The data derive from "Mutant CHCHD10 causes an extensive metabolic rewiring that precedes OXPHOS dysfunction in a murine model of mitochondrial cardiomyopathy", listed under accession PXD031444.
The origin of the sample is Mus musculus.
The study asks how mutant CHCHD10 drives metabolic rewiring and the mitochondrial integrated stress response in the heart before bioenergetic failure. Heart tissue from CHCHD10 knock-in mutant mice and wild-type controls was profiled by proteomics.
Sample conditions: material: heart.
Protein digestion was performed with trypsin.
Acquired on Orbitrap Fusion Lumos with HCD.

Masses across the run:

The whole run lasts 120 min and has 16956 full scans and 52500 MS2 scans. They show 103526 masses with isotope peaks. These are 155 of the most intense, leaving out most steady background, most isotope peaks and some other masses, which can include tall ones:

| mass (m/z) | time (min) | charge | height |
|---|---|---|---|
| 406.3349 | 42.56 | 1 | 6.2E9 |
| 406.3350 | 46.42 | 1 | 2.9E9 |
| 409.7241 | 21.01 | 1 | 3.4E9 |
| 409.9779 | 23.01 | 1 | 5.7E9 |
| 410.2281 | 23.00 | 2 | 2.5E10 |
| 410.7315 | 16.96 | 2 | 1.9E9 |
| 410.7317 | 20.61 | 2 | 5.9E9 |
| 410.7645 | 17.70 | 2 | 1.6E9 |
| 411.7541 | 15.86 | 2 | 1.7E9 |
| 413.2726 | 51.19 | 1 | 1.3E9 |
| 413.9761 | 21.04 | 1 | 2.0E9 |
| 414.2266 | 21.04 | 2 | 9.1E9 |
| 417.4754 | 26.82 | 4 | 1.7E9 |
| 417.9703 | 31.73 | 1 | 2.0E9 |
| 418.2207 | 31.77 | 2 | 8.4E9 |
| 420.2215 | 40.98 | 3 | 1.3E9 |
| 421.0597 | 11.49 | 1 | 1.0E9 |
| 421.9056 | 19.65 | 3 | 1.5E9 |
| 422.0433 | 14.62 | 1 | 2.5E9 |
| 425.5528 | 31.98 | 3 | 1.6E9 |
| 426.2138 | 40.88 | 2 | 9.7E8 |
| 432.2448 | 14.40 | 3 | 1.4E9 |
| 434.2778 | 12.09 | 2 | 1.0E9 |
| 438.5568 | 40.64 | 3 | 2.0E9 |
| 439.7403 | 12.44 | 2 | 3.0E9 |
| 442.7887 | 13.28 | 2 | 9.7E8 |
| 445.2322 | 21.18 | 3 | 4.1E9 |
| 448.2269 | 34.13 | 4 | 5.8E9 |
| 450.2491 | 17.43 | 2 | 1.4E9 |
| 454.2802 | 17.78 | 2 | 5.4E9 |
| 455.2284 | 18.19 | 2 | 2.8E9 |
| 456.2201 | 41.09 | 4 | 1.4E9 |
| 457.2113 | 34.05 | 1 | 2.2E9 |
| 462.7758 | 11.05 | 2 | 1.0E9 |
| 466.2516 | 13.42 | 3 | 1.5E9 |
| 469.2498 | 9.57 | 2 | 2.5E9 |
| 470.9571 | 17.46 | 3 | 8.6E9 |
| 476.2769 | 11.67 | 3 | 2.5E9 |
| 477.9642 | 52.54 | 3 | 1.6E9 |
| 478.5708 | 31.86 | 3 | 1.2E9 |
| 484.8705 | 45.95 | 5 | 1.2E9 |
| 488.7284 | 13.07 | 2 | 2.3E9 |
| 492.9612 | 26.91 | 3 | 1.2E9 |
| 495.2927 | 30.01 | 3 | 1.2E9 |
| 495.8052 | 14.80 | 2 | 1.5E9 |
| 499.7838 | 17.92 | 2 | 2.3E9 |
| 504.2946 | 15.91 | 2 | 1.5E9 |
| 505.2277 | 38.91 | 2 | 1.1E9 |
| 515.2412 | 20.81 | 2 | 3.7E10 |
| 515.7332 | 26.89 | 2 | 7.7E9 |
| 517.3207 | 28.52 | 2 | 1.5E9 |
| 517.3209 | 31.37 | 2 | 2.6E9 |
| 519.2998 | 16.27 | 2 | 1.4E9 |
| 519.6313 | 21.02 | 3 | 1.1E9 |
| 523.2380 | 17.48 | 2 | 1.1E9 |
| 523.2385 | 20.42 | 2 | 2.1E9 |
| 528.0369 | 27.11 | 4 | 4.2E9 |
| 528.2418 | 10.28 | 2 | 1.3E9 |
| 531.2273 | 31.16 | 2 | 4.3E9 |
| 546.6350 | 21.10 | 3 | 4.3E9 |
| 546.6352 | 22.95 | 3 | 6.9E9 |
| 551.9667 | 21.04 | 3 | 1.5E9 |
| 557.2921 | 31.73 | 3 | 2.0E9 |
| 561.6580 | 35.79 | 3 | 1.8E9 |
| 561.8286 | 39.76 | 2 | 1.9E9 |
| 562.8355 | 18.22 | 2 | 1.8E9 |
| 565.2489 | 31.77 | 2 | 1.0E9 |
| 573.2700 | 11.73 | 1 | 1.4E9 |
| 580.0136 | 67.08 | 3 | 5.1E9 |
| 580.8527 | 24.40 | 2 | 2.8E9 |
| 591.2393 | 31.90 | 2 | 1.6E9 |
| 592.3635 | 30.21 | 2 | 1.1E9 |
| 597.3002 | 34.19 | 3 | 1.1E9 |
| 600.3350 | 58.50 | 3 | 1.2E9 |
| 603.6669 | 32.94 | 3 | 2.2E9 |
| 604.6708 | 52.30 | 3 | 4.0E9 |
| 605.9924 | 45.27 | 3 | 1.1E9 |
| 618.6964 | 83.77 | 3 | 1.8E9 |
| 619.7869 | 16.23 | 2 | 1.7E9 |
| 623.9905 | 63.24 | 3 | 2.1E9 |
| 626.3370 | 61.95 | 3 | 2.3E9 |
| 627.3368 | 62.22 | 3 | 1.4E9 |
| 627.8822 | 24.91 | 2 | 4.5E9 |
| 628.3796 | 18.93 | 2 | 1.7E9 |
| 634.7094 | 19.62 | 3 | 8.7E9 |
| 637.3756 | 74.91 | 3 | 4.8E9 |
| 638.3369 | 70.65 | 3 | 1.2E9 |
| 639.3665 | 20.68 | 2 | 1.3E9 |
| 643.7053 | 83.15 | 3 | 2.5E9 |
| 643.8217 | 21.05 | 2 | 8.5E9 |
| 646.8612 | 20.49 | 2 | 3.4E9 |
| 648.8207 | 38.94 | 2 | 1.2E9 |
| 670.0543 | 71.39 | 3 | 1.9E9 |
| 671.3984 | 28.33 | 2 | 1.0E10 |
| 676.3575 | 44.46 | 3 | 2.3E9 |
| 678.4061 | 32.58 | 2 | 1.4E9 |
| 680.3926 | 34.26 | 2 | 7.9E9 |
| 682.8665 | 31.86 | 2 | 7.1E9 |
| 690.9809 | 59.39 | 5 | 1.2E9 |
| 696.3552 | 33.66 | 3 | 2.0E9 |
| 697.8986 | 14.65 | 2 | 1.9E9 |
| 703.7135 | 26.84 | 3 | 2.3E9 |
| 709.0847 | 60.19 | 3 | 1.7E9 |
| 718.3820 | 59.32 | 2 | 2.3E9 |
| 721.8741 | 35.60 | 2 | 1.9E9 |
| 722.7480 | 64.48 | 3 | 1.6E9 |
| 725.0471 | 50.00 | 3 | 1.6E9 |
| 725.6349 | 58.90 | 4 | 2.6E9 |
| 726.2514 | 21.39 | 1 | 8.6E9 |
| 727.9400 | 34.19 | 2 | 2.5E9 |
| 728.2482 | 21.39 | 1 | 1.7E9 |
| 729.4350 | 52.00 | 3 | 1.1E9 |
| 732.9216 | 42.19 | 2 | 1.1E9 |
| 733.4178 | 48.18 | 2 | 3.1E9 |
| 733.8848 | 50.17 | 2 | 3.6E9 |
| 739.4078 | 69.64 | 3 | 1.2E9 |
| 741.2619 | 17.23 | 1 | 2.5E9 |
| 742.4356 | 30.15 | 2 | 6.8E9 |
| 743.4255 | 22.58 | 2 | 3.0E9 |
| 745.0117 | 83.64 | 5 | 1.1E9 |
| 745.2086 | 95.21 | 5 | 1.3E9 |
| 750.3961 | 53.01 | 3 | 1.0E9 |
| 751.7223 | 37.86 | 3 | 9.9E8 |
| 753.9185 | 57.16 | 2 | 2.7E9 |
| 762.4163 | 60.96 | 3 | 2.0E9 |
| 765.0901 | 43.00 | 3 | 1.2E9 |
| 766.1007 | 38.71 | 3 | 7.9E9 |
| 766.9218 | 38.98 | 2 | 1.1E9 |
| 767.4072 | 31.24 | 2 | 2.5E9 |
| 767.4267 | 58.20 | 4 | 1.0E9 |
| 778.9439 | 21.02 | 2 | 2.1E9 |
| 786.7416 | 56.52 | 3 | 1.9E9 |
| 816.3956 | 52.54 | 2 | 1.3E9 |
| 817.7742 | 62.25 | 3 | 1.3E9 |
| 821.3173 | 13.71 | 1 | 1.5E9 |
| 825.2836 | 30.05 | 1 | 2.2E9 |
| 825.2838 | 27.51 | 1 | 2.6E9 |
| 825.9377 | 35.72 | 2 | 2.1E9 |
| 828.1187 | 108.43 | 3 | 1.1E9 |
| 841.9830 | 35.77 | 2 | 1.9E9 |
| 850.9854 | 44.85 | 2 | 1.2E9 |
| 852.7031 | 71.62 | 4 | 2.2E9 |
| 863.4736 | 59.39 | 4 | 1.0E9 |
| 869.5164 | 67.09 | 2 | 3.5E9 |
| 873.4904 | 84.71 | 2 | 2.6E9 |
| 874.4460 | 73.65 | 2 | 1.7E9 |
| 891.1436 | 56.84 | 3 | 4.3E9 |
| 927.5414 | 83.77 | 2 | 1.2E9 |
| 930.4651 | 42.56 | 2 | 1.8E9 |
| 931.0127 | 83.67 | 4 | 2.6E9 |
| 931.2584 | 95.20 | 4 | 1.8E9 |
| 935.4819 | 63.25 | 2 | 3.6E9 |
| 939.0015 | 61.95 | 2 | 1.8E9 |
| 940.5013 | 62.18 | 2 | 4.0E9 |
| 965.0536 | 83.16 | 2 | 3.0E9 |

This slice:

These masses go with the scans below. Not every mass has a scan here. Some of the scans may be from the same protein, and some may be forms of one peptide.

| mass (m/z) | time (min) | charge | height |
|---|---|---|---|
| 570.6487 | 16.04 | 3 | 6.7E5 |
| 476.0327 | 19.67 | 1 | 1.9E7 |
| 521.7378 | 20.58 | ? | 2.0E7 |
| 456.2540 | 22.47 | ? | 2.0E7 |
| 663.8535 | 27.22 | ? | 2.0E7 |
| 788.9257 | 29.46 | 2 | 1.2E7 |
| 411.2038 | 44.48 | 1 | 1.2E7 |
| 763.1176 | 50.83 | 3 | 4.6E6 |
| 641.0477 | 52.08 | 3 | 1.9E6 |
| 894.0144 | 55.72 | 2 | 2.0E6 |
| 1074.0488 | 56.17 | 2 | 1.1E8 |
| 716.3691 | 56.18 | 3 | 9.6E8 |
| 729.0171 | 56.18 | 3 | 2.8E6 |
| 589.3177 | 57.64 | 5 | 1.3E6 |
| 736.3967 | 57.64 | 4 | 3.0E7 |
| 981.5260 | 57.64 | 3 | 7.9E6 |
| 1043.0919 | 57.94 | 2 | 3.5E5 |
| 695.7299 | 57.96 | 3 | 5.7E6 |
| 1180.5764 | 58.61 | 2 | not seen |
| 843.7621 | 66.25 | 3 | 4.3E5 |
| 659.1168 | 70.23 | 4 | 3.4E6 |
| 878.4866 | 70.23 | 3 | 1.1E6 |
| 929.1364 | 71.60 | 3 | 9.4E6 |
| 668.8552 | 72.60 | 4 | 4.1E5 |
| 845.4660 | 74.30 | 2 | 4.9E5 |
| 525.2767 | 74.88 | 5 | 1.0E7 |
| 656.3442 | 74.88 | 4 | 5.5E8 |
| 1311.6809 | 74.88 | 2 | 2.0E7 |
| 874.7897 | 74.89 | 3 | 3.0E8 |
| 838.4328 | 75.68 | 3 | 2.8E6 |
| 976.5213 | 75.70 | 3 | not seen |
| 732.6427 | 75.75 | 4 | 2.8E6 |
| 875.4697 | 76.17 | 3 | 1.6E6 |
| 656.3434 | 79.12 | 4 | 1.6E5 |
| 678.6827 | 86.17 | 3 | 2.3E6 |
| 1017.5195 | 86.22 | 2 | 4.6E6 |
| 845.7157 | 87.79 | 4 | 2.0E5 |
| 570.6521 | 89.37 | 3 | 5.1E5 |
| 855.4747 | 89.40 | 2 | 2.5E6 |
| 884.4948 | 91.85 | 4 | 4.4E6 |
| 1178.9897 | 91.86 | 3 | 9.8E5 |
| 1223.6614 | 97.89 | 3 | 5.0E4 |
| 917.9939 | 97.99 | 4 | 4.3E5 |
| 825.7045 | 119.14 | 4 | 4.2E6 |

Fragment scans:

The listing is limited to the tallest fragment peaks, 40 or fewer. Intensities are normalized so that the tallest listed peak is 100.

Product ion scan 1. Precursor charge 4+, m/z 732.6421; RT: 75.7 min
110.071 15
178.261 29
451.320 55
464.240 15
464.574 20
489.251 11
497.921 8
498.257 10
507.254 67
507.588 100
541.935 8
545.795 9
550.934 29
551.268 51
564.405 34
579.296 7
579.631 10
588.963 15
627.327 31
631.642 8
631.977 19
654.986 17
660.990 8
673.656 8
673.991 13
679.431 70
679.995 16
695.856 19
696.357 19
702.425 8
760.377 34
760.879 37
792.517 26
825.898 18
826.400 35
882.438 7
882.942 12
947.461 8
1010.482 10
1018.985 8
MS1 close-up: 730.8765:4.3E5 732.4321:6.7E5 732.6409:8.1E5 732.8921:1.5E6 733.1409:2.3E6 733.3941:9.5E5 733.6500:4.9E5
Fragment matches:
110.071  imm. H
451.320  y1
464.240  b9 3+
464.574  b9 3+ isotope
489.251  b6 2+
507.254  b10 3+
507.588  b10 3+ isotope
545.795  b7 2+
550.934  b11 3+
551.268  b11 3+ isotope
564.405  y2
627.327  b8 2+
631.642  b13 3+
631.977  b13 3+ isotope
679.431  y3
695.856  b9 2+
696.357  b9 2+ isotope
760.377  b10 2+
760.879  b10 2+ isotope
792.517  y4
825.898  b11 2+
826.400  b11 2+ isotope
882.438  b12 2+
882.942  b12 2+ isotope
1010.482  b15-NH3 2+
1018.985  b15 2+
Sequence: (tmtpro)-TREGNDLYHEMIESGVIN(deam)LK(tmtpro)
Probability: 99%
Also possible: none in contention
From: ATP synthase F(1) complex catalytic subunit beta, mitochondrial (Atp5f1b, P56480)

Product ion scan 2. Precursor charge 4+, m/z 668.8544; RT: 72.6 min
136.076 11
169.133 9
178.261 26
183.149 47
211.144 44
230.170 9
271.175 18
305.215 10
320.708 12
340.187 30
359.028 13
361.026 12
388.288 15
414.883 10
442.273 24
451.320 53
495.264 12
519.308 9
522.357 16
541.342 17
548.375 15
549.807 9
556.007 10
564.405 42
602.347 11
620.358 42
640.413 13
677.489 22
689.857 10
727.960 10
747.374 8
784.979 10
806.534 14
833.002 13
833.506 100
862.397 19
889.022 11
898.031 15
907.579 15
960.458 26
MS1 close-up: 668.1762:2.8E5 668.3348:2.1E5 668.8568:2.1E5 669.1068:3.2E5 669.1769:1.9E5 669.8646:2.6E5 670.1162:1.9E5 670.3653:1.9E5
Fragment matches:
271.175  b2 2+
305.215  tag ion
320.708  b3 2+
442.273  b1
541.342  b2
640.413  b3
689.857  y12 2+
747.374  y13 2+
862.397  y15 2+
960.458  y17 2+
Sequence: (tmtpro)-HVVLPVDDDSDLNVVASFDRR
Probability: 90%
Also possible: none in contention
From: Retinoblastoma-binding protein 5 (Rbbp5, Q8BX09)

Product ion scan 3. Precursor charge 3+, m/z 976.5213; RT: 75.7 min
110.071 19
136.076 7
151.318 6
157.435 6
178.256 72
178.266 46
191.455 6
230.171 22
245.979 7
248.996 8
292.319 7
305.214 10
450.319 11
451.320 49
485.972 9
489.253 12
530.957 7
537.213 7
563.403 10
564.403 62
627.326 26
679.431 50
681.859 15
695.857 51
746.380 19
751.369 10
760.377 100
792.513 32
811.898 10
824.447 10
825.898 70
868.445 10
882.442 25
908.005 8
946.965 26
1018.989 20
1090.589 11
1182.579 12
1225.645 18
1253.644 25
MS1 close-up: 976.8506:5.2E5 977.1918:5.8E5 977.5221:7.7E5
The same neutral mass as scan 1, in a different charge state and at about the same time. The peaks in common include that scan's b10 2+, b11 2+, b12 2+, b15 2+, y1, y2, y3 and y4.
Fragment matches:
110.071  imm. H
136.076  imm. Y
305.214  tag ion
451.320  y1
489.253  b6 2+
564.403  y2
627.326  b8 2+
679.431  y3
695.857  b9 2+
751.369  b10-H2O 2+
760.377  b10 2+
792.513  y4
825.898  b11 2+
882.442  b12 2+
946.965  b13 2+
1018.989  b15 2+
1090.589  b7
1182.579  b18 2+
1225.645  a8
1253.644  b8
Sequence: (tmtpro)-TREGNDLYHEMIESGVIN(deam)LK(tmtpro)
Probability: 99%
Also possible: none in contention
From: ATP synthase F(1) complex catalytic subunit beta, mitochondrial (Atp5f1b, P56480)

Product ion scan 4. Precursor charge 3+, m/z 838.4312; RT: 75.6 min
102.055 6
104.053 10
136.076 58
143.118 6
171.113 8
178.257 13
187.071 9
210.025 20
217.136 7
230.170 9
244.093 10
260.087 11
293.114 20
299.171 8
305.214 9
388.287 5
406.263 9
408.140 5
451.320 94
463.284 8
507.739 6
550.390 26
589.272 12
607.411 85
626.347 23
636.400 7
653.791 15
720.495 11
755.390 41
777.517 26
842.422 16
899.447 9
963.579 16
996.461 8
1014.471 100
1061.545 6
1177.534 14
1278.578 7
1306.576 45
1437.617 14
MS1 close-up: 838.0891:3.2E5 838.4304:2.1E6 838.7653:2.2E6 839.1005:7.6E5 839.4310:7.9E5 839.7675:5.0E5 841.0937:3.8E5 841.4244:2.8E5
Fragment matches:
102.055  imm. E
104.053  imm. M
136.076  imm. Y
143.118  internal LG-CO
171.113  internal LG
187.071  internal GE
244.093  internal GEG
260.087  internal SGD
293.114  internal YE
305.214  tag ion
406.263  b1
408.140  internal DYE
451.320  y1
463.284  b2
550.390  y2
607.411  y3
626.347  b3
720.495  y4
755.390  b4
777.517  y5
842.422  b5
899.447  b6
963.579  y7
996.461  b7-H2O
1014.471  b7
1177.534  b8
1278.578  a9
1306.576  b9
1437.617  b10
Sequence: (tmtpro)-TGYESGDYEMLGEGLGVK(tmtpro)
Probability: 99%
Also possible: none in contention
From: Dynactin subunit 2 (Dctn2, Q99KJ8)

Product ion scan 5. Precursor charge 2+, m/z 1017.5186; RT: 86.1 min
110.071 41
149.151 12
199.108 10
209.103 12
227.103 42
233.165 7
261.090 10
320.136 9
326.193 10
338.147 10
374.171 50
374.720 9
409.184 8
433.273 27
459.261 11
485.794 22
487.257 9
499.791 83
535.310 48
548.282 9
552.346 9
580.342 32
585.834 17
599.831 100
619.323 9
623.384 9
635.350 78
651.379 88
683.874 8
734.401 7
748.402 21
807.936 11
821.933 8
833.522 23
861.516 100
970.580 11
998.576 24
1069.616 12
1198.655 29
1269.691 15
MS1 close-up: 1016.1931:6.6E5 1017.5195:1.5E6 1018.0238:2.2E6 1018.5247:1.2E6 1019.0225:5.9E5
Fragment matches:
110.071  imm. H
199.108  internal PE-CO
209.103  internal HA
227.103  internal PE
261.090  y2-H2O
320.136  internal HAE-H2O
338.147  internal HAE
374.171  y3-H2O
409.184  internal HAEA
433.273  b1
487.257  internal PEFI
535.310  b7 2+
548.282  internal PIHAE
552.346  a2
580.342  b2
599.831  b8 2+
619.323  internal PIHAEA
623.384  a3
635.350  b9 2+
651.379  b3
683.874  b10 2+
748.402  b11 2+
821.933  b12 2+
833.522  a5
861.516  b5
970.580  a6
998.576  b6
1069.616  b7
1198.655  b8
1269.691  b9
Sequence: (tmtpro)-QFAPIHAEAPEFIEM
Probability: 99%
Also possible: none in contention
From: ATP synthase F(1) complex catalytic subunit beta, mitochondrial (Atp5f1b, P56480)

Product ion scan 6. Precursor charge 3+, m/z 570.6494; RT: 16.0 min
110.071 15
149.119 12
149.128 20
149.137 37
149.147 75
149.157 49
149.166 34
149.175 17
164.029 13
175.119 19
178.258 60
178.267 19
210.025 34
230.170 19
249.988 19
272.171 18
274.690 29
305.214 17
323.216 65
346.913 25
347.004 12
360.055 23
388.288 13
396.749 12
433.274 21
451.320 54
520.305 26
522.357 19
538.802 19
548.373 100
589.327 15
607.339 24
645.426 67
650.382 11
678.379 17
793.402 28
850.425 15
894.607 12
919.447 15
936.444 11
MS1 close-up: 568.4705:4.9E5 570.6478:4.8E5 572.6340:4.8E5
Fragment matches:
274.690  y2 2+
305.214  tag ion
323.216  y3 2+
433.274  b1
451.320  y1
520.305  b2
548.373  y2
589.327  b3-H2O
607.339  b3
645.426  y3
650.382  a4
678.379  b4
793.402  b5
850.425  b6
919.447  b7-H2O
Sequence: (tmtpro)-QSSADGSQPPK(tmtpro)
Probability: 99%
Also possible: none in contention
From: Retinoblastoma-binding protein 5 (Rbbp5, Q8BX09)

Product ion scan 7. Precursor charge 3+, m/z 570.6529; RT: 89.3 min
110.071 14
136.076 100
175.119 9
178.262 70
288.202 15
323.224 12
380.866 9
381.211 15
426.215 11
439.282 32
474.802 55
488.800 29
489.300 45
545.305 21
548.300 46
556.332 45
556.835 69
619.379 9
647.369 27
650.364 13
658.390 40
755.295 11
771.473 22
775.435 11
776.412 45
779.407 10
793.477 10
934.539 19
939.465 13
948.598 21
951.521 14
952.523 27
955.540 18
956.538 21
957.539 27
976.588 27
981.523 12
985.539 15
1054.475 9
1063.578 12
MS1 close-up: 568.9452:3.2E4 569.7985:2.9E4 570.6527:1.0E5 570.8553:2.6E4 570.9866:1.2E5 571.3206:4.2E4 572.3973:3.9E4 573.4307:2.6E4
Fragment matches:
136.076  imm. Y
175.119  y1
288.202  y2
545.305  y4
548.300  b2
619.379  a3
647.369  b3
658.390  y5
771.473  y6
776.412  b4
934.539  y7
1063.578  y8
Sequence: (tmtpro)-ENVEYLIQELR
Probability: 99%
Also possible: none in contention
From: Vacuolar protein sorting-associated protein 45 (Vps45, P97390)

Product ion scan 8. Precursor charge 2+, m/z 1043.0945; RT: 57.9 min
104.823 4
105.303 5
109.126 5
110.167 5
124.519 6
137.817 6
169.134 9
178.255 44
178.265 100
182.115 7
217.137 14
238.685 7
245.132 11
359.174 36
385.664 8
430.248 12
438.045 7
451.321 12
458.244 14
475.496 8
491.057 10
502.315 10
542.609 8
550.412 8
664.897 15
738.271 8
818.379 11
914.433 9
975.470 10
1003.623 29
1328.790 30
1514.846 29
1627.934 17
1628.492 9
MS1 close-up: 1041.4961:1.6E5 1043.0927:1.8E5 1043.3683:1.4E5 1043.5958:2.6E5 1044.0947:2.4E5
Fragment matches:
217.137  a2
245.132  b2
359.174  b3
430.248  a4
451.321  y1
458.244  b4
664.897  y9 2+
1003.623  y6
1328.790  y9
1514.846  y11
1627.934  y12
Sequence: IMNVIGEPIDERGPIK(tmtpro)
Probability: 90%
Also possible: none in contention
From: ATP synthase F(1) complex catalytic subunit beta, mitochondrial (Atp5f1b, P56480)

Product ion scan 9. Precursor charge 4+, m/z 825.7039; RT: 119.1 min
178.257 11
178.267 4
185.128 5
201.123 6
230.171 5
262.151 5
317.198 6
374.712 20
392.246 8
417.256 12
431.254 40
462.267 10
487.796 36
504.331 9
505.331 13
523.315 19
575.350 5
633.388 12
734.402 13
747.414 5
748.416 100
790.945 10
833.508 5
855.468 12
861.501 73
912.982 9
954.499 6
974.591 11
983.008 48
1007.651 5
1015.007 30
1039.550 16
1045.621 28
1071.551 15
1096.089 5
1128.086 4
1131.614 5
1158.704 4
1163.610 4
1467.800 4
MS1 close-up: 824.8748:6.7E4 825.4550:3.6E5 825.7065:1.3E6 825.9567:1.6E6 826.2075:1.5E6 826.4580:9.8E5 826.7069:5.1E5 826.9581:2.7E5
Fragment matches:
185.128  internal IA
201.123  internal LS
262.151  y2
392.246  b1
462.267  y4
504.331  y6 2+
505.331  b2
575.350  y5
633.388  b3
734.402  y10 2+
748.416  b4
790.945  y11 2+
833.508  a5
855.468  y12 2+
861.501  b5
912.982  y13 2+
974.591  b6
983.008  y15-CH4SO 2+
1007.651  y6
1015.007  y15 2+
1039.550  y16-CH4SO 2+
1045.621  b7
1071.551  y16 2+
1096.089  y17-CH4SO 2+
1128.086  y17 2+
1131.614  y18-CH4SO 2+
1158.704  b8
1163.610  y18 2+
1467.800  y10
Sequence: (tmtpro)-SLQDIIAILGM(ox)DELSEEDK(tmtpro)LTVSR
Probability: 99%
Also possible: none in contention
From: ATP synthase F(1) complex catalytic subunit beta, mitochondrial (Atp5f1b, P56480)

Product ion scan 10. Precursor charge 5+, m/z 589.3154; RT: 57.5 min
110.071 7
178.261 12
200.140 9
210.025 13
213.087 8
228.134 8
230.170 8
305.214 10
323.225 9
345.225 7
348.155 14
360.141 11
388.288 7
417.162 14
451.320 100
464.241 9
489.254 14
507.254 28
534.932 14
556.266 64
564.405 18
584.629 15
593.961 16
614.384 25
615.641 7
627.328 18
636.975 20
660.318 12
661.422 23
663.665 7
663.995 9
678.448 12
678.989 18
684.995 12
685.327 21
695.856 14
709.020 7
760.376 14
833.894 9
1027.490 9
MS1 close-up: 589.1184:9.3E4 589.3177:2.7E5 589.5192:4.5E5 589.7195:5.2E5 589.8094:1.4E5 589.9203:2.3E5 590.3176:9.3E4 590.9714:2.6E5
Compared with scan 3, this peptide measures about 15.00 Da heavier. Recurring here: that scan's b6 2+, b8 2+, b9 2+, b10 2+, y1 and y2.
Fragment matches:
110.071  imm. H
200.140  internal IN-CO
228.134  internal IN
305.214  tag ion
451.320  y1
464.241  b9 3+
489.254  b6 2+
507.254  b10 3+
556.266  b11 3+
564.405  y2
593.961  b12 3+
627.328  b8 2+
636.975  b13 3+
661.422  y3-NH3
678.448  y3
684.995  b15 3+
685.327  b15 3+ isotope
695.856  b9 2+
760.376  b10 2+
833.894  b11 2+
Sequence: (tmtpro)-TREGNDLYHEM(ox)IESGVINLK(tmtpro)
Probability: 99%
Also possible: none in contention
From: ATP synthase F(1) complex catalytic subunit beta, mitochondrial (Atp5f1b, P56480)

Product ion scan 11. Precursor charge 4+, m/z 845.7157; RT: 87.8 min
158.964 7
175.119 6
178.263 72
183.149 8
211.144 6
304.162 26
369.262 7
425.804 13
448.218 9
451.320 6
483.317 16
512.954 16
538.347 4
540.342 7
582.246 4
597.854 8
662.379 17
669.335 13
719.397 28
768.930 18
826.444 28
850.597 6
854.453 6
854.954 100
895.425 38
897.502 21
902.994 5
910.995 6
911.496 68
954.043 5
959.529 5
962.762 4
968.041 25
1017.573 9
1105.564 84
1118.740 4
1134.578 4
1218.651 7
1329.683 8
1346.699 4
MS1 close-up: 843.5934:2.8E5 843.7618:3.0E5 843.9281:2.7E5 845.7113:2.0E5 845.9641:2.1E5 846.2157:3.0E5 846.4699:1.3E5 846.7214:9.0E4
Fragment matches:
175.119  y1
183.149  internal LP-CO
211.144  internal LP
304.162  y2
369.262  b1 2+
425.804  b2 2+
448.218  y7 2+
483.317  b3 2+
540.342  b4 2+
597.854  b5 2+
662.379  b6 2+
669.335  y5
719.397  b7 2+
768.930  b8 2+
826.444  b9 2+
850.597  b2
854.954  b10 2+
895.425  y7
911.496  b11 2+
959.529  b12-NH3 2+
968.041  b12 2+
1017.573  b13 2+
1105.564  y9
1218.651  y10
1329.683  y11-NH3
1346.699  y11
Sequence: (tmtpro)-K(tmtpro)LN(deam)NDENVDGLLVQLPLPEHIDER
Probability: 90%
Also possible: (tmtpro)-K(tmtpro)LNN(deam)DENVDGLLVQLPLPEHIDER [5%]
The doubt is over which residue is modified.
From: Bifunctional methylenetetrahydrofolate dehydrogenase/cyclohydrolase, mitochondrial (Mthfd2, P18155)

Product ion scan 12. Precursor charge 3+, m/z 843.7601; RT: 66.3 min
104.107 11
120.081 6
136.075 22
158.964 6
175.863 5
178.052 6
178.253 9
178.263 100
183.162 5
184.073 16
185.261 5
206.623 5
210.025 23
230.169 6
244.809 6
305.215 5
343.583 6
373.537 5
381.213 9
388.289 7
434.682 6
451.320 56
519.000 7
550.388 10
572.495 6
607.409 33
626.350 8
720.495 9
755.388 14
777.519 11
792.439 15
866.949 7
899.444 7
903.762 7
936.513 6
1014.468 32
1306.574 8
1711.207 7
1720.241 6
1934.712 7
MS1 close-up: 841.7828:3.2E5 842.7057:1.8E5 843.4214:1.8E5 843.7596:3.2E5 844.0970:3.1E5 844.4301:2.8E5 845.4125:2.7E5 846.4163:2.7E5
Compared with scan 4, this peptide measures about 15.99 Da heavier. The peaks in common include scan 4's b6, b7, b9, y1, y2, y3, y4 and y5.
Fragment matches:
136.075  imm. Y
305.215  tag ion
451.320  y1
550.388  y2
607.409  y3
626.350  b3
720.495  y4
755.388  b4
777.519  y5
899.444  b6
1014.468  b7
1306.574  b9
Sequence: (tmtpro)-TGYESGDYEM(ox)LGEGLGVK(tmtpro)
Probability: 99%
Also possible: none in contention
From: Dynactin subunit 2 (Dctn2, Q99KJ8)

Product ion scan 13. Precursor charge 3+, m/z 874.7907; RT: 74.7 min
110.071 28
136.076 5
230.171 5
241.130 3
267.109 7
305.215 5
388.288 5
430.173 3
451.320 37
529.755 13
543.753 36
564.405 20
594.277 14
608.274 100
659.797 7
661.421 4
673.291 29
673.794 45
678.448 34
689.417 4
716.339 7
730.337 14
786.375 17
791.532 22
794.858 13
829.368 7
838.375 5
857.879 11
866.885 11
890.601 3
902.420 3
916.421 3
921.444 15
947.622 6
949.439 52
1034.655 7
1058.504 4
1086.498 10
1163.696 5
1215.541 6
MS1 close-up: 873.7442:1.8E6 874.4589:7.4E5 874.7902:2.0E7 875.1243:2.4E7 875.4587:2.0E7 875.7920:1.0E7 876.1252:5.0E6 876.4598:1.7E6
Relative to scan 10, this peptide measures about 320.19 Da lighter. Shared peaks include that scan's y1, y2 and y3. Shifted by that mass, divided by the ion's charge: that scan's b11 2+ to 673.794.
Fragment matches:
110.071  imm. H
136.076  imm. Y
241.130  b2-NH3
267.109  internal HE
305.215  tag ion
430.173  internal YHE
451.320  y1
543.753  b9 2+
564.405  y2
608.274  b10 2+
661.421  y3-NH3
673.291  b6
673.794  b11 2+
678.448  y3
730.337  b12 2+
786.375  b7
791.532  y4
794.858  b13 2+
829.368  b14-H2O 2+
838.375  b14 2+
857.879  b15-H2O 2+
866.885  b15 2+
890.601  y5
916.421  b16 2+
921.444  a8
947.622  y6
949.439  b8
1034.655  y7
1058.504  a9
1086.498  b9
1163.696  y8
1215.541  b10
Sequence: TREGNDLYHEMIESGVINLK(tmtpro)
Probability: 99%
Also possible: none in contention
From: ATP synthase F(1) complex catalytic subunit beta, mitochondrial (Atp5f1b, P56480)

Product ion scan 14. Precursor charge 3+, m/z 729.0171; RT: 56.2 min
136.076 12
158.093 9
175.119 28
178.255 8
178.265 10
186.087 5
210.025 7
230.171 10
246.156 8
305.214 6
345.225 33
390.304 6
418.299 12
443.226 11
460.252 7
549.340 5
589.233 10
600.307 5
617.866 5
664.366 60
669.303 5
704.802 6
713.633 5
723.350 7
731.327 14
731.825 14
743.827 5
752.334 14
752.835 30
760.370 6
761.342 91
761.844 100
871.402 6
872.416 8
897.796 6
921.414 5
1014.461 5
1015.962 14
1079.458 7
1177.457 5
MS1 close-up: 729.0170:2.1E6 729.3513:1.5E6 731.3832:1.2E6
Fragment matches:
136.076  imm. Y
158.093  y1-NH3
175.119  y1
246.156  y2
305.214  tag ion
345.225  y3
390.304  a1
418.299  b1
443.226  y4-NH3
460.252  y4
549.340  b2
664.366  b3
752.334  y13-H2O 2+
752.835  y13-NH3 2+
760.370  y6
761.342  y13 2+
761.844  y13 2+ isotope
Sequence: (tmtpro)-IMDPNIVGNEHYDVAR with a calcium ion in place of two protons (+37.947 Da) (unlocalised)
Probability: 90%
Also possible: none in contention
From: ATP synthase F(1) complex catalytic subunit beta, mitochondrial (Atp5f1b, P56480)

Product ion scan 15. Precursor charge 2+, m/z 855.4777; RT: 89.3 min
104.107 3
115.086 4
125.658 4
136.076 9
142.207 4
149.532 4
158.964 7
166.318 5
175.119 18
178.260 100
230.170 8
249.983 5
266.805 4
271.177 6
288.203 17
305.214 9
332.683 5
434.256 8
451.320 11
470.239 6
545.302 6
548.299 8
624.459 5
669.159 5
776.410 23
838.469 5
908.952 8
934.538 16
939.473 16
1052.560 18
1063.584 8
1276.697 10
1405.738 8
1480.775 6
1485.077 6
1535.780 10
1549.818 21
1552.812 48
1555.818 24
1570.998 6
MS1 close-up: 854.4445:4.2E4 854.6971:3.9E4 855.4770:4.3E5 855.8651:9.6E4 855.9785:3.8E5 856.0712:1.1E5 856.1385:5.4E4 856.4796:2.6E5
The same neutral mass as scan 7, at another charge and at about the same time. Recurring here: that scan's b2, b4, y1, y2, y4, y7 and y8.
Fragment matches:
136.076  imm. Y
175.119  y1
271.177  y2-NH3
288.203  y2
305.214  tag ion
434.256  b1
545.302  y4
548.299  b2
776.410  b4
934.538  y7
939.473  b5
1052.560  b6
1063.584  y8
1276.697  y10
Sequence: (tmtpro)-ENVEYLIQELR
Probability: 99%
Also possible: none in contention
From: Vacuolar protein sorting-associated protein 45 (Vps45, P97390)

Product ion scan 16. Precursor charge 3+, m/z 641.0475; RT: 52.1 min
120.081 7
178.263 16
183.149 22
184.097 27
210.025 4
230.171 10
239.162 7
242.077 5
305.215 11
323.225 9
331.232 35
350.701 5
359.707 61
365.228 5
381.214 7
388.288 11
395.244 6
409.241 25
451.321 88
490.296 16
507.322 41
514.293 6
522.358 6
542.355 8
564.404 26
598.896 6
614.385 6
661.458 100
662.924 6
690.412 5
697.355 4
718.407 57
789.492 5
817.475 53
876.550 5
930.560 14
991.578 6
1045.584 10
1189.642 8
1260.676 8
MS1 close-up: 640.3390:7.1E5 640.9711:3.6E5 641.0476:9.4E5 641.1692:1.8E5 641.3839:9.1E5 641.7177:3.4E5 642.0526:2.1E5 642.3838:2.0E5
Fragment matches:
305.215  tag ion
331.232  y3 2+
350.701  b3-H2O 2+
359.707  b3 2+
409.241  b4 2+
451.321  y1
490.296  b2
514.293  b6-H2O 2+
564.404  y2
661.458  y3
690.412  a3
718.407  b3
817.475  b4
876.550  y6
930.560  b5
991.578  y7
1045.584  b6
1189.642  b8
1260.676  b9
Sequence: (tmtpro)-GQK(succ)VLDSGAPIK(tmtpro)
Probability: 90%
Also possible: none in contention
From: ATP synthase F(1) complex catalytic subunit beta, mitochondrial (Atp5f1b, P56480)

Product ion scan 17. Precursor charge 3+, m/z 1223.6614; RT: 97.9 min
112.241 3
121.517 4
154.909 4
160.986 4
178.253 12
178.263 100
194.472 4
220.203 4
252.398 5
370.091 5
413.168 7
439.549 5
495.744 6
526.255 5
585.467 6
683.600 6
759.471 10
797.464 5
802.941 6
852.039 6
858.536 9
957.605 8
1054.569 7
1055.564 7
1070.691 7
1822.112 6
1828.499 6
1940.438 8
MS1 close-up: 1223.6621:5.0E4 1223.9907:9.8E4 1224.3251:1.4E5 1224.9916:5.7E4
Fragment matches:
759.471  b4
858.536  b5
957.605  b6
1054.569  y11
1055.564  y11 isotope
1070.691  b7
Sequence: (tmtpro)-VLNQVVLPGEELVLPDHEDVDGLGGAGEQPLR
Probability: 60%
Also possible: none in contention
From: Exosome complex component RRP40 (Exosc3, Q7TQK4), if the peptide is right

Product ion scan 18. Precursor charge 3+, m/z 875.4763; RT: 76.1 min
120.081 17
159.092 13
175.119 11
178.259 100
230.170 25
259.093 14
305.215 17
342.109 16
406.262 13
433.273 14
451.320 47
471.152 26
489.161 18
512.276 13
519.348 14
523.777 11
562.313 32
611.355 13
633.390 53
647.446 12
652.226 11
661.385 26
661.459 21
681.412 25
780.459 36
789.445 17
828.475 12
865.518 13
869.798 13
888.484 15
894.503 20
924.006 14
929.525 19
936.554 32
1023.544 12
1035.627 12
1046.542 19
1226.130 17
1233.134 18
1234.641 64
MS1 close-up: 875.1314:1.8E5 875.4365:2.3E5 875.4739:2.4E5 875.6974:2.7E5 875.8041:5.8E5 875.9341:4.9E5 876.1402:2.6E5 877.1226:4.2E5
Fragment matches:
159.092  imm. W
175.119  y1
305.215  tag ion
433.273  b1
562.313  b2
611.355  y8 2+
633.390  a3
661.385  b3
789.445  b4
865.518  y5
869.798  prec-NH3 3+
936.554  y6
1035.627  y7
1046.542  b6
Sequence: (tmtpro)-QEVQQEVEEWVASGNK(tmtpro)R
Probability: 90%
Also possible: none in contention
From: Bifunctional methylenetetrahydrofolate dehydrogenase/cyclohydrolase, mitochondrial (Mthfd2, P18155)

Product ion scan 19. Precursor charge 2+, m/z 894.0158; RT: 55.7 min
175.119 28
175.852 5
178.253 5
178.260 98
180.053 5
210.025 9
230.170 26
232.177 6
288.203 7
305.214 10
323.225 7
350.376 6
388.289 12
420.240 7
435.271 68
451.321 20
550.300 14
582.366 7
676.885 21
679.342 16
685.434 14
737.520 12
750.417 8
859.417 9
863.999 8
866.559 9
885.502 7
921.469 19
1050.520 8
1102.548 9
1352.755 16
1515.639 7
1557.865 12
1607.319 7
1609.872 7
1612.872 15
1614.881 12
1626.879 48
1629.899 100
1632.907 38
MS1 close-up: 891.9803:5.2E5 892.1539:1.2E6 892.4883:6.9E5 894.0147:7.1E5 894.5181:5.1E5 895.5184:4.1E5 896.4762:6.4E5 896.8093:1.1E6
Fragment matches:
175.119  y1
288.203  y2
305.214  tag ion
435.271  y3
550.300  y4
676.885  b6 2+
679.342  y5
737.520  b1
750.417  b7 2+
866.559  b2
885.502  prec-NH3 2+
921.469  y7
1050.520  y8
1352.755  b6
Sequence: (tmtpro)-K(tmtpro)ELEEDFIR
Probability: 99%
Also possible: none in contention
From: Coactosin-like protein (Cotl1, Q9CQI6)

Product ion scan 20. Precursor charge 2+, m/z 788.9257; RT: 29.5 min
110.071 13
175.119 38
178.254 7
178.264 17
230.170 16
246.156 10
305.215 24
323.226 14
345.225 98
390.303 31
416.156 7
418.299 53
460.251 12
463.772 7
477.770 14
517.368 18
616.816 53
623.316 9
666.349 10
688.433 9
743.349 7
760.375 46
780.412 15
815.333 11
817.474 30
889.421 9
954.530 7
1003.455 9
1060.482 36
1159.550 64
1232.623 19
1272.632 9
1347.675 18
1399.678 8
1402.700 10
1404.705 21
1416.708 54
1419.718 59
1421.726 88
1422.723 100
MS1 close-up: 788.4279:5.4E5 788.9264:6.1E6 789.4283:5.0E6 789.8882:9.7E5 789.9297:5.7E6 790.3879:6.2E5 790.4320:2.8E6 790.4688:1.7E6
Compared with scan 14, this peptide measures about 608.19 Da lighter. Shared peaks include that scan's b1, y1, y2, y3, y4 and y6.
Fragment matches:
110.071  imm. H
175.119  y1
246.156  y2
305.215  tag ion
345.225  y3
390.303  a1
416.156  internal HYD
418.299  b1
460.251  y4
477.770  b6 2+
517.368  b2
616.816  b8 2+
623.316  y5
666.349  b9 2+
688.433  b4
743.349  y6-NH3
760.375  y6
780.412  prec-NH3 2+
817.474  b5
889.421  y7
954.530  b6
1003.455  y8
1060.482  y9
1159.550  y10
1232.623  b8
Sequence: (tmtpro)-IVGNEHYDVAR
Probability: 99%
Also possible: none in contention
From: ATP synthase F(1) complex catalytic subunit beta, mitochondrial (Atp5f1b, P56480)

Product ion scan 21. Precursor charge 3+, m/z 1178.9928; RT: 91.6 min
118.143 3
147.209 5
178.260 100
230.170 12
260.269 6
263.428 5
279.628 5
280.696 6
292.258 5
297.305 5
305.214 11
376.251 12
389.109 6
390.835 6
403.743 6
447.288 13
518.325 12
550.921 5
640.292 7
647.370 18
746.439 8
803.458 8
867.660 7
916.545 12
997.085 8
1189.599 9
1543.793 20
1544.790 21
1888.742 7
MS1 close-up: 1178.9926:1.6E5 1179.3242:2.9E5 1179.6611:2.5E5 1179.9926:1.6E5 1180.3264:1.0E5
Fragment matches:
305.214  tag ion
376.251  b1
447.288  b2
518.325  b3
647.370  b4
746.439  b5
803.458  b6
916.545  b7
1189.599  y10
1543.793  y14
1544.790  y14 isotope
Sequence: (tmtpro)-AAAEVGINSETIVK(tmtpro)PASVSEEELLNSIR
Probability: 90%
Also possible: none in contention
From: Bifunctional methylenetetrahydrofolate dehydrogenase/cyclohydrolase, mitochondrial (Mthfd2, P18155)

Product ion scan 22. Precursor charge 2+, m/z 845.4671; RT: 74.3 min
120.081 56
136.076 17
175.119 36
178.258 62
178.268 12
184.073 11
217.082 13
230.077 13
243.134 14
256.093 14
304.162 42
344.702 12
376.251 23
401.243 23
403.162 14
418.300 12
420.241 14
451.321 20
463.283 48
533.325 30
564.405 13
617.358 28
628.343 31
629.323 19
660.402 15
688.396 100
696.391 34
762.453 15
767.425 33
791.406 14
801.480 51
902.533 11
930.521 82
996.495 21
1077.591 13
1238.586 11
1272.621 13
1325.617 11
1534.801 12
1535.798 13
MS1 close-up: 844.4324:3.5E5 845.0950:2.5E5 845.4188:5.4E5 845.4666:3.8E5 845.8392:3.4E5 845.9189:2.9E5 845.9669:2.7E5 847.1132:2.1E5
Fragment matches:
175.119  y1
304.162  y2
418.300  b1
629.323  y5
762.453  b4
1272.621  y11
Sequence: (tmtpro)-IMNVIGEPIDER
Probability: 90%
Also possible: none in contention
From: ATP synthase F(1) complex catalytic subunit beta, mitochondrial (Atp5f1b, P56480)

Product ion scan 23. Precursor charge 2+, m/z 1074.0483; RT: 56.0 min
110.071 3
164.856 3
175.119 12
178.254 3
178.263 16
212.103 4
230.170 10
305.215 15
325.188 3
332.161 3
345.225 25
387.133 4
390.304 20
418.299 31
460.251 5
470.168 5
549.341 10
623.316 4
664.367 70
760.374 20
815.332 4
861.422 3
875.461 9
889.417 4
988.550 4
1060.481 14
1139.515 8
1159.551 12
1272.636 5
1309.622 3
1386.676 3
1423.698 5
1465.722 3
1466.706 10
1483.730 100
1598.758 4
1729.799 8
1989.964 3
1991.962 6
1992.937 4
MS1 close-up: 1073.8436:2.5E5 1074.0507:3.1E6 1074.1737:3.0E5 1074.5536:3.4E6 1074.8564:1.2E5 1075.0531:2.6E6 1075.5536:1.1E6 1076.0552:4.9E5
Compared with scan 14, this peptide measures about 37.95 Da lighter. Shared peaks include scan 14's b1, b2, b3, y1, y3, y4 and y6.
Fragment matches:
110.071  imm. H
175.119  y1
212.103  internal PN
305.215  tag ion
325.188  internal PNI
345.225  y3
390.304  a1
418.299  b1
460.251  y4
549.341  b2
623.316  y5
664.367  b3
760.374  y6
875.461  b5
889.417  y7
988.550  b6
1060.481  y9
1159.551  y10
1272.636  y11
1386.676  y12
1465.722  y13-H2O
1466.706  y13-NH3
1483.730  y13
1598.758  y14
1729.799  y15
Sequence: (tmtpro)-IMDPNIVGNEHYDVAR
Probability: 99%
Also possible: none in contention
From: ATP synthase F(1) complex catalytic subunit beta, mitochondrial (Atp5f1b, P56480)

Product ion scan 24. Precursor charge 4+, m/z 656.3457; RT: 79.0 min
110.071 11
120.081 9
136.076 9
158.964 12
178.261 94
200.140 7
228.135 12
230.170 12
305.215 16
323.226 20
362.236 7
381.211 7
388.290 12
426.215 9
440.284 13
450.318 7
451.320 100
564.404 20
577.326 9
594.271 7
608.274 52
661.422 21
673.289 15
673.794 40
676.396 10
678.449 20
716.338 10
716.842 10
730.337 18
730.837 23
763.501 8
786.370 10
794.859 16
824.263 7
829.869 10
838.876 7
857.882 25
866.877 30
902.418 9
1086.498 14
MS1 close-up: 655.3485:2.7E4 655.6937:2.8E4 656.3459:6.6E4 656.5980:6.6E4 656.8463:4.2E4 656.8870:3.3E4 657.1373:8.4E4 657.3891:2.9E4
Same neutral mass as scan 13, in a different charge state, but 4 min later. The peaks in common include scan 13's b10 2+, b11 2+, b12 2+, b13 2+, b15 2+, y1, y2 and y3.
Fragment matches:
110.071  imm. H
136.076  imm. Y
200.140  internal IN-CO
228.135  internal IN
305.215  tag ion
426.215  b4-H2O
440.284  internal VINL
451.320  y1
564.404  y2
608.274  b10 2+
661.422  y3-NH3
673.289  b6
673.794  b11 2+
678.449  y3
730.337  b12 2+
730.837  b12 2+ isotope
786.370  b7
794.859  b13 2+
857.882  b15-H2O 2+
866.877  b15 2+
1086.498  b9
Sequence: TREGNDLYHEMIESGVINLK(tmtpro)
Probability: 99%
Also possible: none in contention
From: ATP synthase F(1) complex catalytic subunit beta, mitochondrial (Atp5f1b, P56480)

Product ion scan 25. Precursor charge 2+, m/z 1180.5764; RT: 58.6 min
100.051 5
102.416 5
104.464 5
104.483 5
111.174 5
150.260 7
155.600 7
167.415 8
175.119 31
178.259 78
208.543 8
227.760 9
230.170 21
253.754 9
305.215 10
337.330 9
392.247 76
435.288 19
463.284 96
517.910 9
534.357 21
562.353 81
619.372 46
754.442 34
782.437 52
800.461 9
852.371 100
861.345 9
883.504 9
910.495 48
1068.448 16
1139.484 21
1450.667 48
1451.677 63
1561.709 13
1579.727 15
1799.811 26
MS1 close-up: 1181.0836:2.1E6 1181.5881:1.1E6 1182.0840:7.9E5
Fragment matches:
175.119  y1
305.215  tag ion
392.247  b1
435.288  a2
463.284  b2
534.357  a3
562.353  b3
619.372  b4
754.442  a5
782.437  b5
852.371  y7
910.495  b6
1068.448  y9
1139.484  y10
1450.667  y13
1451.677  y13 isotope
1561.709  y14-NH3
Sequence: (tmtpro)-SAVGYQPTLATDMGTMQER
Probability: 90%
Also possible: none in contention
From: ATP synthase F(1) complex catalytic subunit beta, mitochondrial (Atp5f1b, P56480)

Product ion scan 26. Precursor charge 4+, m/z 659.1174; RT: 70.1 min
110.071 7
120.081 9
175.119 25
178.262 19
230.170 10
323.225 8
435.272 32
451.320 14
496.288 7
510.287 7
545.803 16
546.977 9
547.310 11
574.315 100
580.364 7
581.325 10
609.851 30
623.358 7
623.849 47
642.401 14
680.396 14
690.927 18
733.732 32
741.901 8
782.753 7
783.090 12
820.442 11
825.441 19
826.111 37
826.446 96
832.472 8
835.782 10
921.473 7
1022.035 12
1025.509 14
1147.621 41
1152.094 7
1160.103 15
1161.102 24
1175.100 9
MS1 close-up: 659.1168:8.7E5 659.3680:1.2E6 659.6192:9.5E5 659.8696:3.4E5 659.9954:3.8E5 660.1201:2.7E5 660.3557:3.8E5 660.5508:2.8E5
Compared with scan 19, the neutral mass is about 846.42 Da heavier. The peaks in common include that scan's y1, y3 and y7.
Fragment matches:
120.081  imm. F
175.119  y1
435.272  y3
546.977  y10 3+
547.310  y10 3+ isotope
581.325  b2
680.396  b3
733.732  b13 3+
741.901  y9 2+
782.753  b14 3+
783.090  b14 3+ isotope
820.442  b15 3+
921.473  y7
Sequence: (tmtpro)-EFVISDRK(tmtpro)ELEEDFIR
Probability: 99%
Also possible: none in contention
From: Coactosin-like protein (Cotl1, Q9CQI6)

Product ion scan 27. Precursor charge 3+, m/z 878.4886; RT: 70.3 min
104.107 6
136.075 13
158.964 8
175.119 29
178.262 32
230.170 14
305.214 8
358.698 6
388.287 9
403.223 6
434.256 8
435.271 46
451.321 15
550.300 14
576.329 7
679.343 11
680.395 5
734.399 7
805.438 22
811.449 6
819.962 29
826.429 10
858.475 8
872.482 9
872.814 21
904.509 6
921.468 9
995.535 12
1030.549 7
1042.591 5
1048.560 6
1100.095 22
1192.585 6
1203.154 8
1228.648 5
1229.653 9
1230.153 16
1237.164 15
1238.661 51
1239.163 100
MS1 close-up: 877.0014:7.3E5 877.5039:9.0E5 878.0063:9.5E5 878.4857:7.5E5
The same neutral mass as scan 26, at another charge and at about the same time. Shared peaks include that scan's b3, y1, y3 and y7.
Fragment matches:
175.119  y1
305.214  tag ion
434.256  b1
435.271  y3
550.300  y4
576.329  b7 2+
679.343  y5
680.395  b3
811.449  y10-NH3 2+
819.962  y10 2+
872.482  prec-H2O 3+
872.814  prec-NH3 3+
921.468  y7
995.535  b6
1042.591  b12 2+
1100.095  b13 2+
1230.153  b15 2+
Sequence: (tmtpro)-EFVISDRK(tmtpro)ELEEDFIR
Probability: 99%
Also possible: none in contention
From: Coactosin-like protein (Cotl1, Q9CQI6)

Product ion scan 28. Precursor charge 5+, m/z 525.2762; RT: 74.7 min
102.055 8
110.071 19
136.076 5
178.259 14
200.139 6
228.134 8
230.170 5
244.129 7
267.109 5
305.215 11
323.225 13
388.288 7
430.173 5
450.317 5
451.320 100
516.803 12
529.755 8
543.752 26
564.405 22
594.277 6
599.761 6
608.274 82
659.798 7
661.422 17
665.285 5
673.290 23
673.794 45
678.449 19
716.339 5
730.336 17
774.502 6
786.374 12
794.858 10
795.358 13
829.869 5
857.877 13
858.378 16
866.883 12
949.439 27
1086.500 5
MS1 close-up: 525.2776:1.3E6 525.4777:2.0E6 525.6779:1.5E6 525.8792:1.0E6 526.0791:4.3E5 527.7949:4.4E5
Same neutral mass as scan 13, at another charge and at about the same time. Shared peaks include that scan's b10 2+, b11 2+, b12 2+, b13 2+, b15 2+, y1, y2 and y3.
Fragment matches:
102.055  imm. E
110.071  imm. H
136.076  imm. Y
200.139  internal IN-CO
228.134  internal IN
244.129  internal SGV
267.109  internal HE
305.215  tag ion
430.173  internal YHE
451.320  y1
543.752  b9 2+
564.405  y2
599.761  b10-NH3 2+
608.274  b10 2+
661.422  y3-NH3
665.285  b11-NH3 2+
673.290  b6
673.794  b11 2+
678.449  y3
730.336  b12 2+
774.502  y4-NH3
786.374  b7
794.858  b13 2+
795.358  b13 2+ isotope
857.877  b15-H2O 2+
858.378  b15-NH3 2+
866.883  b15 2+
949.439  b8
1086.500  b9
Sequence: TREGNDLYHEMIESGVINLK(tmtpro)
Probability: 99%
Also possible: none in contention
From: ATP synthase F(1) complex catalytic subunit beta, mitochondrial (Atp5f1b, P56480)

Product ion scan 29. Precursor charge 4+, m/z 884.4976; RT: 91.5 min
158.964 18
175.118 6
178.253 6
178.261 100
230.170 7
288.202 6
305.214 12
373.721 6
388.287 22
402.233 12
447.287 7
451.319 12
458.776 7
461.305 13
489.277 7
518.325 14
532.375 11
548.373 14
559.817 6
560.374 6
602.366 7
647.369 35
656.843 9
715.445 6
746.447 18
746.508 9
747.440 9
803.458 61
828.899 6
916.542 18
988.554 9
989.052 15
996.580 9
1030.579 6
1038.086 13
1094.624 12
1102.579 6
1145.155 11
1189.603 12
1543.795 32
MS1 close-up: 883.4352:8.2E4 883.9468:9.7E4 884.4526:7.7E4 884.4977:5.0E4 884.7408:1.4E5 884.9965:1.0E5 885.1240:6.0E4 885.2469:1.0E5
The same neutral mass as scan 21, at another charge and at about the same time. The peaks in common include that scan's b2, b3, b4, b6, b7, y10 and y14.
Fragment matches:
175.118  y1
288.202  y2
305.214  tag ion
447.287  b2
489.277  y4
518.325  b3
532.375  internal VK(tmtpro)
602.366  y5
647.369  b4
715.445  y6
746.508  internal TIVK(tmtpro)
803.458  b6
916.542  b7
988.554  y15 2+
989.052  y15 2+ isotope
996.580  b14 2+
1030.579  b8
1038.086  y16 2+
1094.624  y17 2+
1102.579  y9
1145.155  y18 2+
1189.603  y10
1543.795  y14
Sequence: (tmtpro)-AAAEVGINSETIVK(tmtpro)PASVSEEELLNSIR
Probability: 99%
Also possible: none in contention
From: Bifunctional methylenetetrahydrofolate dehydrogenase/cyclohydrolase, mitochondrial (Mthfd2, P18155)

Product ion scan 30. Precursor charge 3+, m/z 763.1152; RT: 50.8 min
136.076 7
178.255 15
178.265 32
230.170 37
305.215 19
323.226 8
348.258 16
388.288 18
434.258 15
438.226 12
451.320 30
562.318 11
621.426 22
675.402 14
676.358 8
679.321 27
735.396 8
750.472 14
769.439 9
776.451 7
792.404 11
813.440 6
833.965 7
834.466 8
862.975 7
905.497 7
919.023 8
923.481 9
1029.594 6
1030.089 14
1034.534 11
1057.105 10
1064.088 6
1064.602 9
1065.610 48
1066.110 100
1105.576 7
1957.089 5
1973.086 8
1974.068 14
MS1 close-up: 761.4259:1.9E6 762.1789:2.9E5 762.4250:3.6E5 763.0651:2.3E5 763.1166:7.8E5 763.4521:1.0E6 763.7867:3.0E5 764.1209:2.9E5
Fragment matches:
305.215  tag ion
434.258  b1
451.320  y1
562.318  b2
621.426  y3
675.402  b3
750.472  y4
769.439  b8 2+
776.451  b4
833.965  b9 2+
834.466  b9 2+ isotope
905.497  b5
919.023  b11 2+
1034.534  b6
1105.576  b7
Sequence: (tmtpro)-EQLTEEAK(tmtpro)EGIK(tmtpro)
Probability: 99%
Also possible: none in contention
From: DnaJ homolog subfamily B member 11 (Dnajb11, Q99KV1)

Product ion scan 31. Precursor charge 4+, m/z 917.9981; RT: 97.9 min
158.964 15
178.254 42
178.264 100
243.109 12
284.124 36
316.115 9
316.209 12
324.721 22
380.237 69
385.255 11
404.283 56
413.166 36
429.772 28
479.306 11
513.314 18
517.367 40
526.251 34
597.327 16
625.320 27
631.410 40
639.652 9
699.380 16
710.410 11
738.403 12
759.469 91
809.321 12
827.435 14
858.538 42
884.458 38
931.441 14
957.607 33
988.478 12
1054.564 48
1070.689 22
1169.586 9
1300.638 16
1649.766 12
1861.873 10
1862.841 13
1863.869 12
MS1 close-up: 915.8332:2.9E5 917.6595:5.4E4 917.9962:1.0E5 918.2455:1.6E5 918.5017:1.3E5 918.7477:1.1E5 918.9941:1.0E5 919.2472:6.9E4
Fragment matches:
243.109  internal NQ
284.124  internal PGE
316.115  internal GEE
385.255  y3
404.283  b1
413.166  internal PGEE
513.314  y4
517.367  b2
526.251  internal PGEEL
625.320  internal PGEELV
631.410  b3
699.380  y6
759.469  b4
827.435  y8
858.538  b5
884.458  y9
931.441  y18 2+
957.607  b6
1054.564  y11
1070.689  b7
1169.586  y12
1861.873  y18
Sequence: (tmtpro)-VLNQVVLPGEELVLPDHEDVDGLGGAGEQPLR
Probability: 99%
Also possible: none in contention
From: Exosome complex component RRP40 (Exosc3, Q7TQK4)

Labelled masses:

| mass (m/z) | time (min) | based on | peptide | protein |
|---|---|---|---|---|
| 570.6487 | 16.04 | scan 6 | (tmtpro)-QSSADGSQPPK(tmtpro) | Rbbp5 |
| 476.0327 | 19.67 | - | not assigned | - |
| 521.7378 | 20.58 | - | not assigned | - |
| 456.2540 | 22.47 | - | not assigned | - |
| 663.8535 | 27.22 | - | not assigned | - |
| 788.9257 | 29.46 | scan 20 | (tmtpro)-IVGNEHYDVAR | Atp5f1b |
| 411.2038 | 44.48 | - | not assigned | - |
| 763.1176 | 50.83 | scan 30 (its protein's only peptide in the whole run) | (tmtpro)-EQLTEEAK(tmtpro)EGIK(tmtpro) | Dnajb11 (rests on one peptide) |
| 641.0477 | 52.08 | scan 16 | (tmtpro)-GQK(succ)VLDSGAPIK(tmtpro) | Atp5f1b |
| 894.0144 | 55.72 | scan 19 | (tmtpro)-K(tmtpro)ELEEDFIR | Cotl1 |
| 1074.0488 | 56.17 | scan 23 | (tmtpro)-IMDPNIVGNEHYDVAR | Atp5f1b |
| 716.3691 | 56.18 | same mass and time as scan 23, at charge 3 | (tmtpro)-IMDPNIVGNEHYDVAR | Atp5f1b |
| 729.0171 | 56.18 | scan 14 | (tmtpro)-IMDPNIVGNEHYDVAR with a calcium ion in place of two protons (+37.947 Da); the site is not settled | Atp5f1b |
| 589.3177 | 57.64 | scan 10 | (tmtpro)-TREGNDLYHEM(ox)IESGVINLK(tmtpro) | Atp5f1b |
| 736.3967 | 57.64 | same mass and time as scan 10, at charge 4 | (tmtpro)-TREGNDLYHEM(ox)IESGVINLK(tmtpro) | Atp5f1b |
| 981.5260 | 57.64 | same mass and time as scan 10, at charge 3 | (tmtpro)-TREGNDLYHEM(ox)IESGVINLK(tmtpro) | Atp5f1b |
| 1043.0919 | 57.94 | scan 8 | IMNVIGEPIDERGPIK(tmtpro) | Atp5f1b |
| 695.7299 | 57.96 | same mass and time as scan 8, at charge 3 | IMNVIGEPIDERGPIK(tmtpro) | Atp5f1b |
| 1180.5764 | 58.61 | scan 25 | (tmtpro)-SAVGYQPTLATDMGTMQER | Atp5f1b |
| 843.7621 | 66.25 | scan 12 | (tmtpro)-TGYESGDYEM(ox)LGEGLGVK(tmtpro) | Dctn2 |
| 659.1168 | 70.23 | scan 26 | (tmtpro)-EFVISDRK(tmtpro)ELEEDFIR | Cotl1 |
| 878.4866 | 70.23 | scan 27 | (tmtpro)-EFVISDRK(tmtpro)ELEEDFIR | Cotl1 |
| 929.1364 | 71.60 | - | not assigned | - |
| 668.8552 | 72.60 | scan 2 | (tmtpro)-HVVLPVDDDSDLNVVASFDRR | Rbbp5 |
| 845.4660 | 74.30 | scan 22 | (tmtpro)-IMNVIGEPIDER | Atp5f1b |
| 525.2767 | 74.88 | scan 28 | TREGNDLYHEMIESGVINLK(tmtpro) | Atp5f1b |
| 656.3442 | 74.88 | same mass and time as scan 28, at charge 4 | TREGNDLYHEMIESGVINLK(tmtpro) | Atp5f1b |
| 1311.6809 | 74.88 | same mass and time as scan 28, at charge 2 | TREGNDLYHEMIESGVINLK(tmtpro) | Atp5f1b |
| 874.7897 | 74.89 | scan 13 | TREGNDLYHEMIESGVINLK(tmtpro) | Atp5f1b |
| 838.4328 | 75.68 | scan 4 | (tmtpro)-TGYESGDYEMLGEGLGVK(tmtpro) | Dctn2 |
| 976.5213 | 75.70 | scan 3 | (tmtpro)-TREGNDLYHEMIESGVIN(deam)LK(tmtpro) | Atp5f1b |
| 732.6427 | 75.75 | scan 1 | (tmtpro)-TREGNDLYHEMIESGVIN(deam)LK(tmtpro) | Atp5f1b |
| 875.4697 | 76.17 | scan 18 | (tmtpro)-QEVQQEVEEWVASGNK(tmtpro)R | Mthfd2 |
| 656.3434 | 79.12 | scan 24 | TREGNDLYHEMIESGVINLK(tmtpro) | Atp5f1b |
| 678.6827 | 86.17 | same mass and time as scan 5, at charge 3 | (tmtpro)-QFAPIHAEAPEFIEM | Atp5f1b |
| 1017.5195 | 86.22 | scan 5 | (tmtpro)-QFAPIHAEAPEFIEM | Atp5f1b |
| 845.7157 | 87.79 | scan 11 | (tmtpro)-K(tmtpro)LN(deam)NDENVDGLLVQLPLPEHIDER (site uncertain) | Mthfd2 |
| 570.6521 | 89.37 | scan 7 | (tmtpro)-ENVEYLIQELR | Vps45 |
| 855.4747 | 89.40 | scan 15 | (tmtpro)-ENVEYLIQELR | Vps45 |
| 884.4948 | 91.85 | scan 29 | (tmtpro)-AAAEVGINSETIVK(tmtpro)PASVSEEELLNSIR | Mthfd2 |
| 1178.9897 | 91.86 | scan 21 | (tmtpro)-AAAEVGINSETIVK(tmtpro)PASVSEEELLNSIR | Mthfd2 |
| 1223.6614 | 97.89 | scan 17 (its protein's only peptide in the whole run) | (tmtpro)-VLNQVVLPGEELVLPDHEDVDGLGGAGEQPLR (uncertain) | Exosc3, if the peptide is right (rests on one peptide) |
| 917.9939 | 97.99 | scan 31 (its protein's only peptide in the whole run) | (tmtpro)-VLNQVVLPGEELVLPDHEDVDGLGGAGEQPLR | Exosc3 (rests on one peptide) |
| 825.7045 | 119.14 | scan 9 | (tmtpro)-SLQDIIAILGM(ox)DELSEEDK(tmtpro)LTVSR | Atp5f1b |

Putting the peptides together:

- Scans 1, 3, 5, 8, 9, 10, 13, 14, 16, 20, 22, 23, 24, 25 and 28: 9 peptides of ATP synthase F(1) complex catalytic subunit beta, mitochondrial (Atp5f1b, P56480). These scans cover residues 122-133, 144-159, 162-176, 240-259, 327-345, 407-422 and 433-456 of its 529 residues.
- Scans 2 and 6: 2 peptides of Retinoblastoma-binding protein 5 (Rbbp5, Q8BX09). These scans cover residues 142-162 and 439-449 of its 538 residues.
- Scans 11, 18, 21 and 29: 3 peptides of Bifunctional methylenetetrahydrofolate dehydrogenase/cyclohydrolase, mitochondrial (Mthfd2, P18155). These scans cover residues 51-67 and 91-142 of its 350 residues.
- Scans 19, 26 and 27: 2 peptides of Coactosin-like protein (Cotl1, Q9CQI6). These scans cover residues 111-126 of its 142 residues.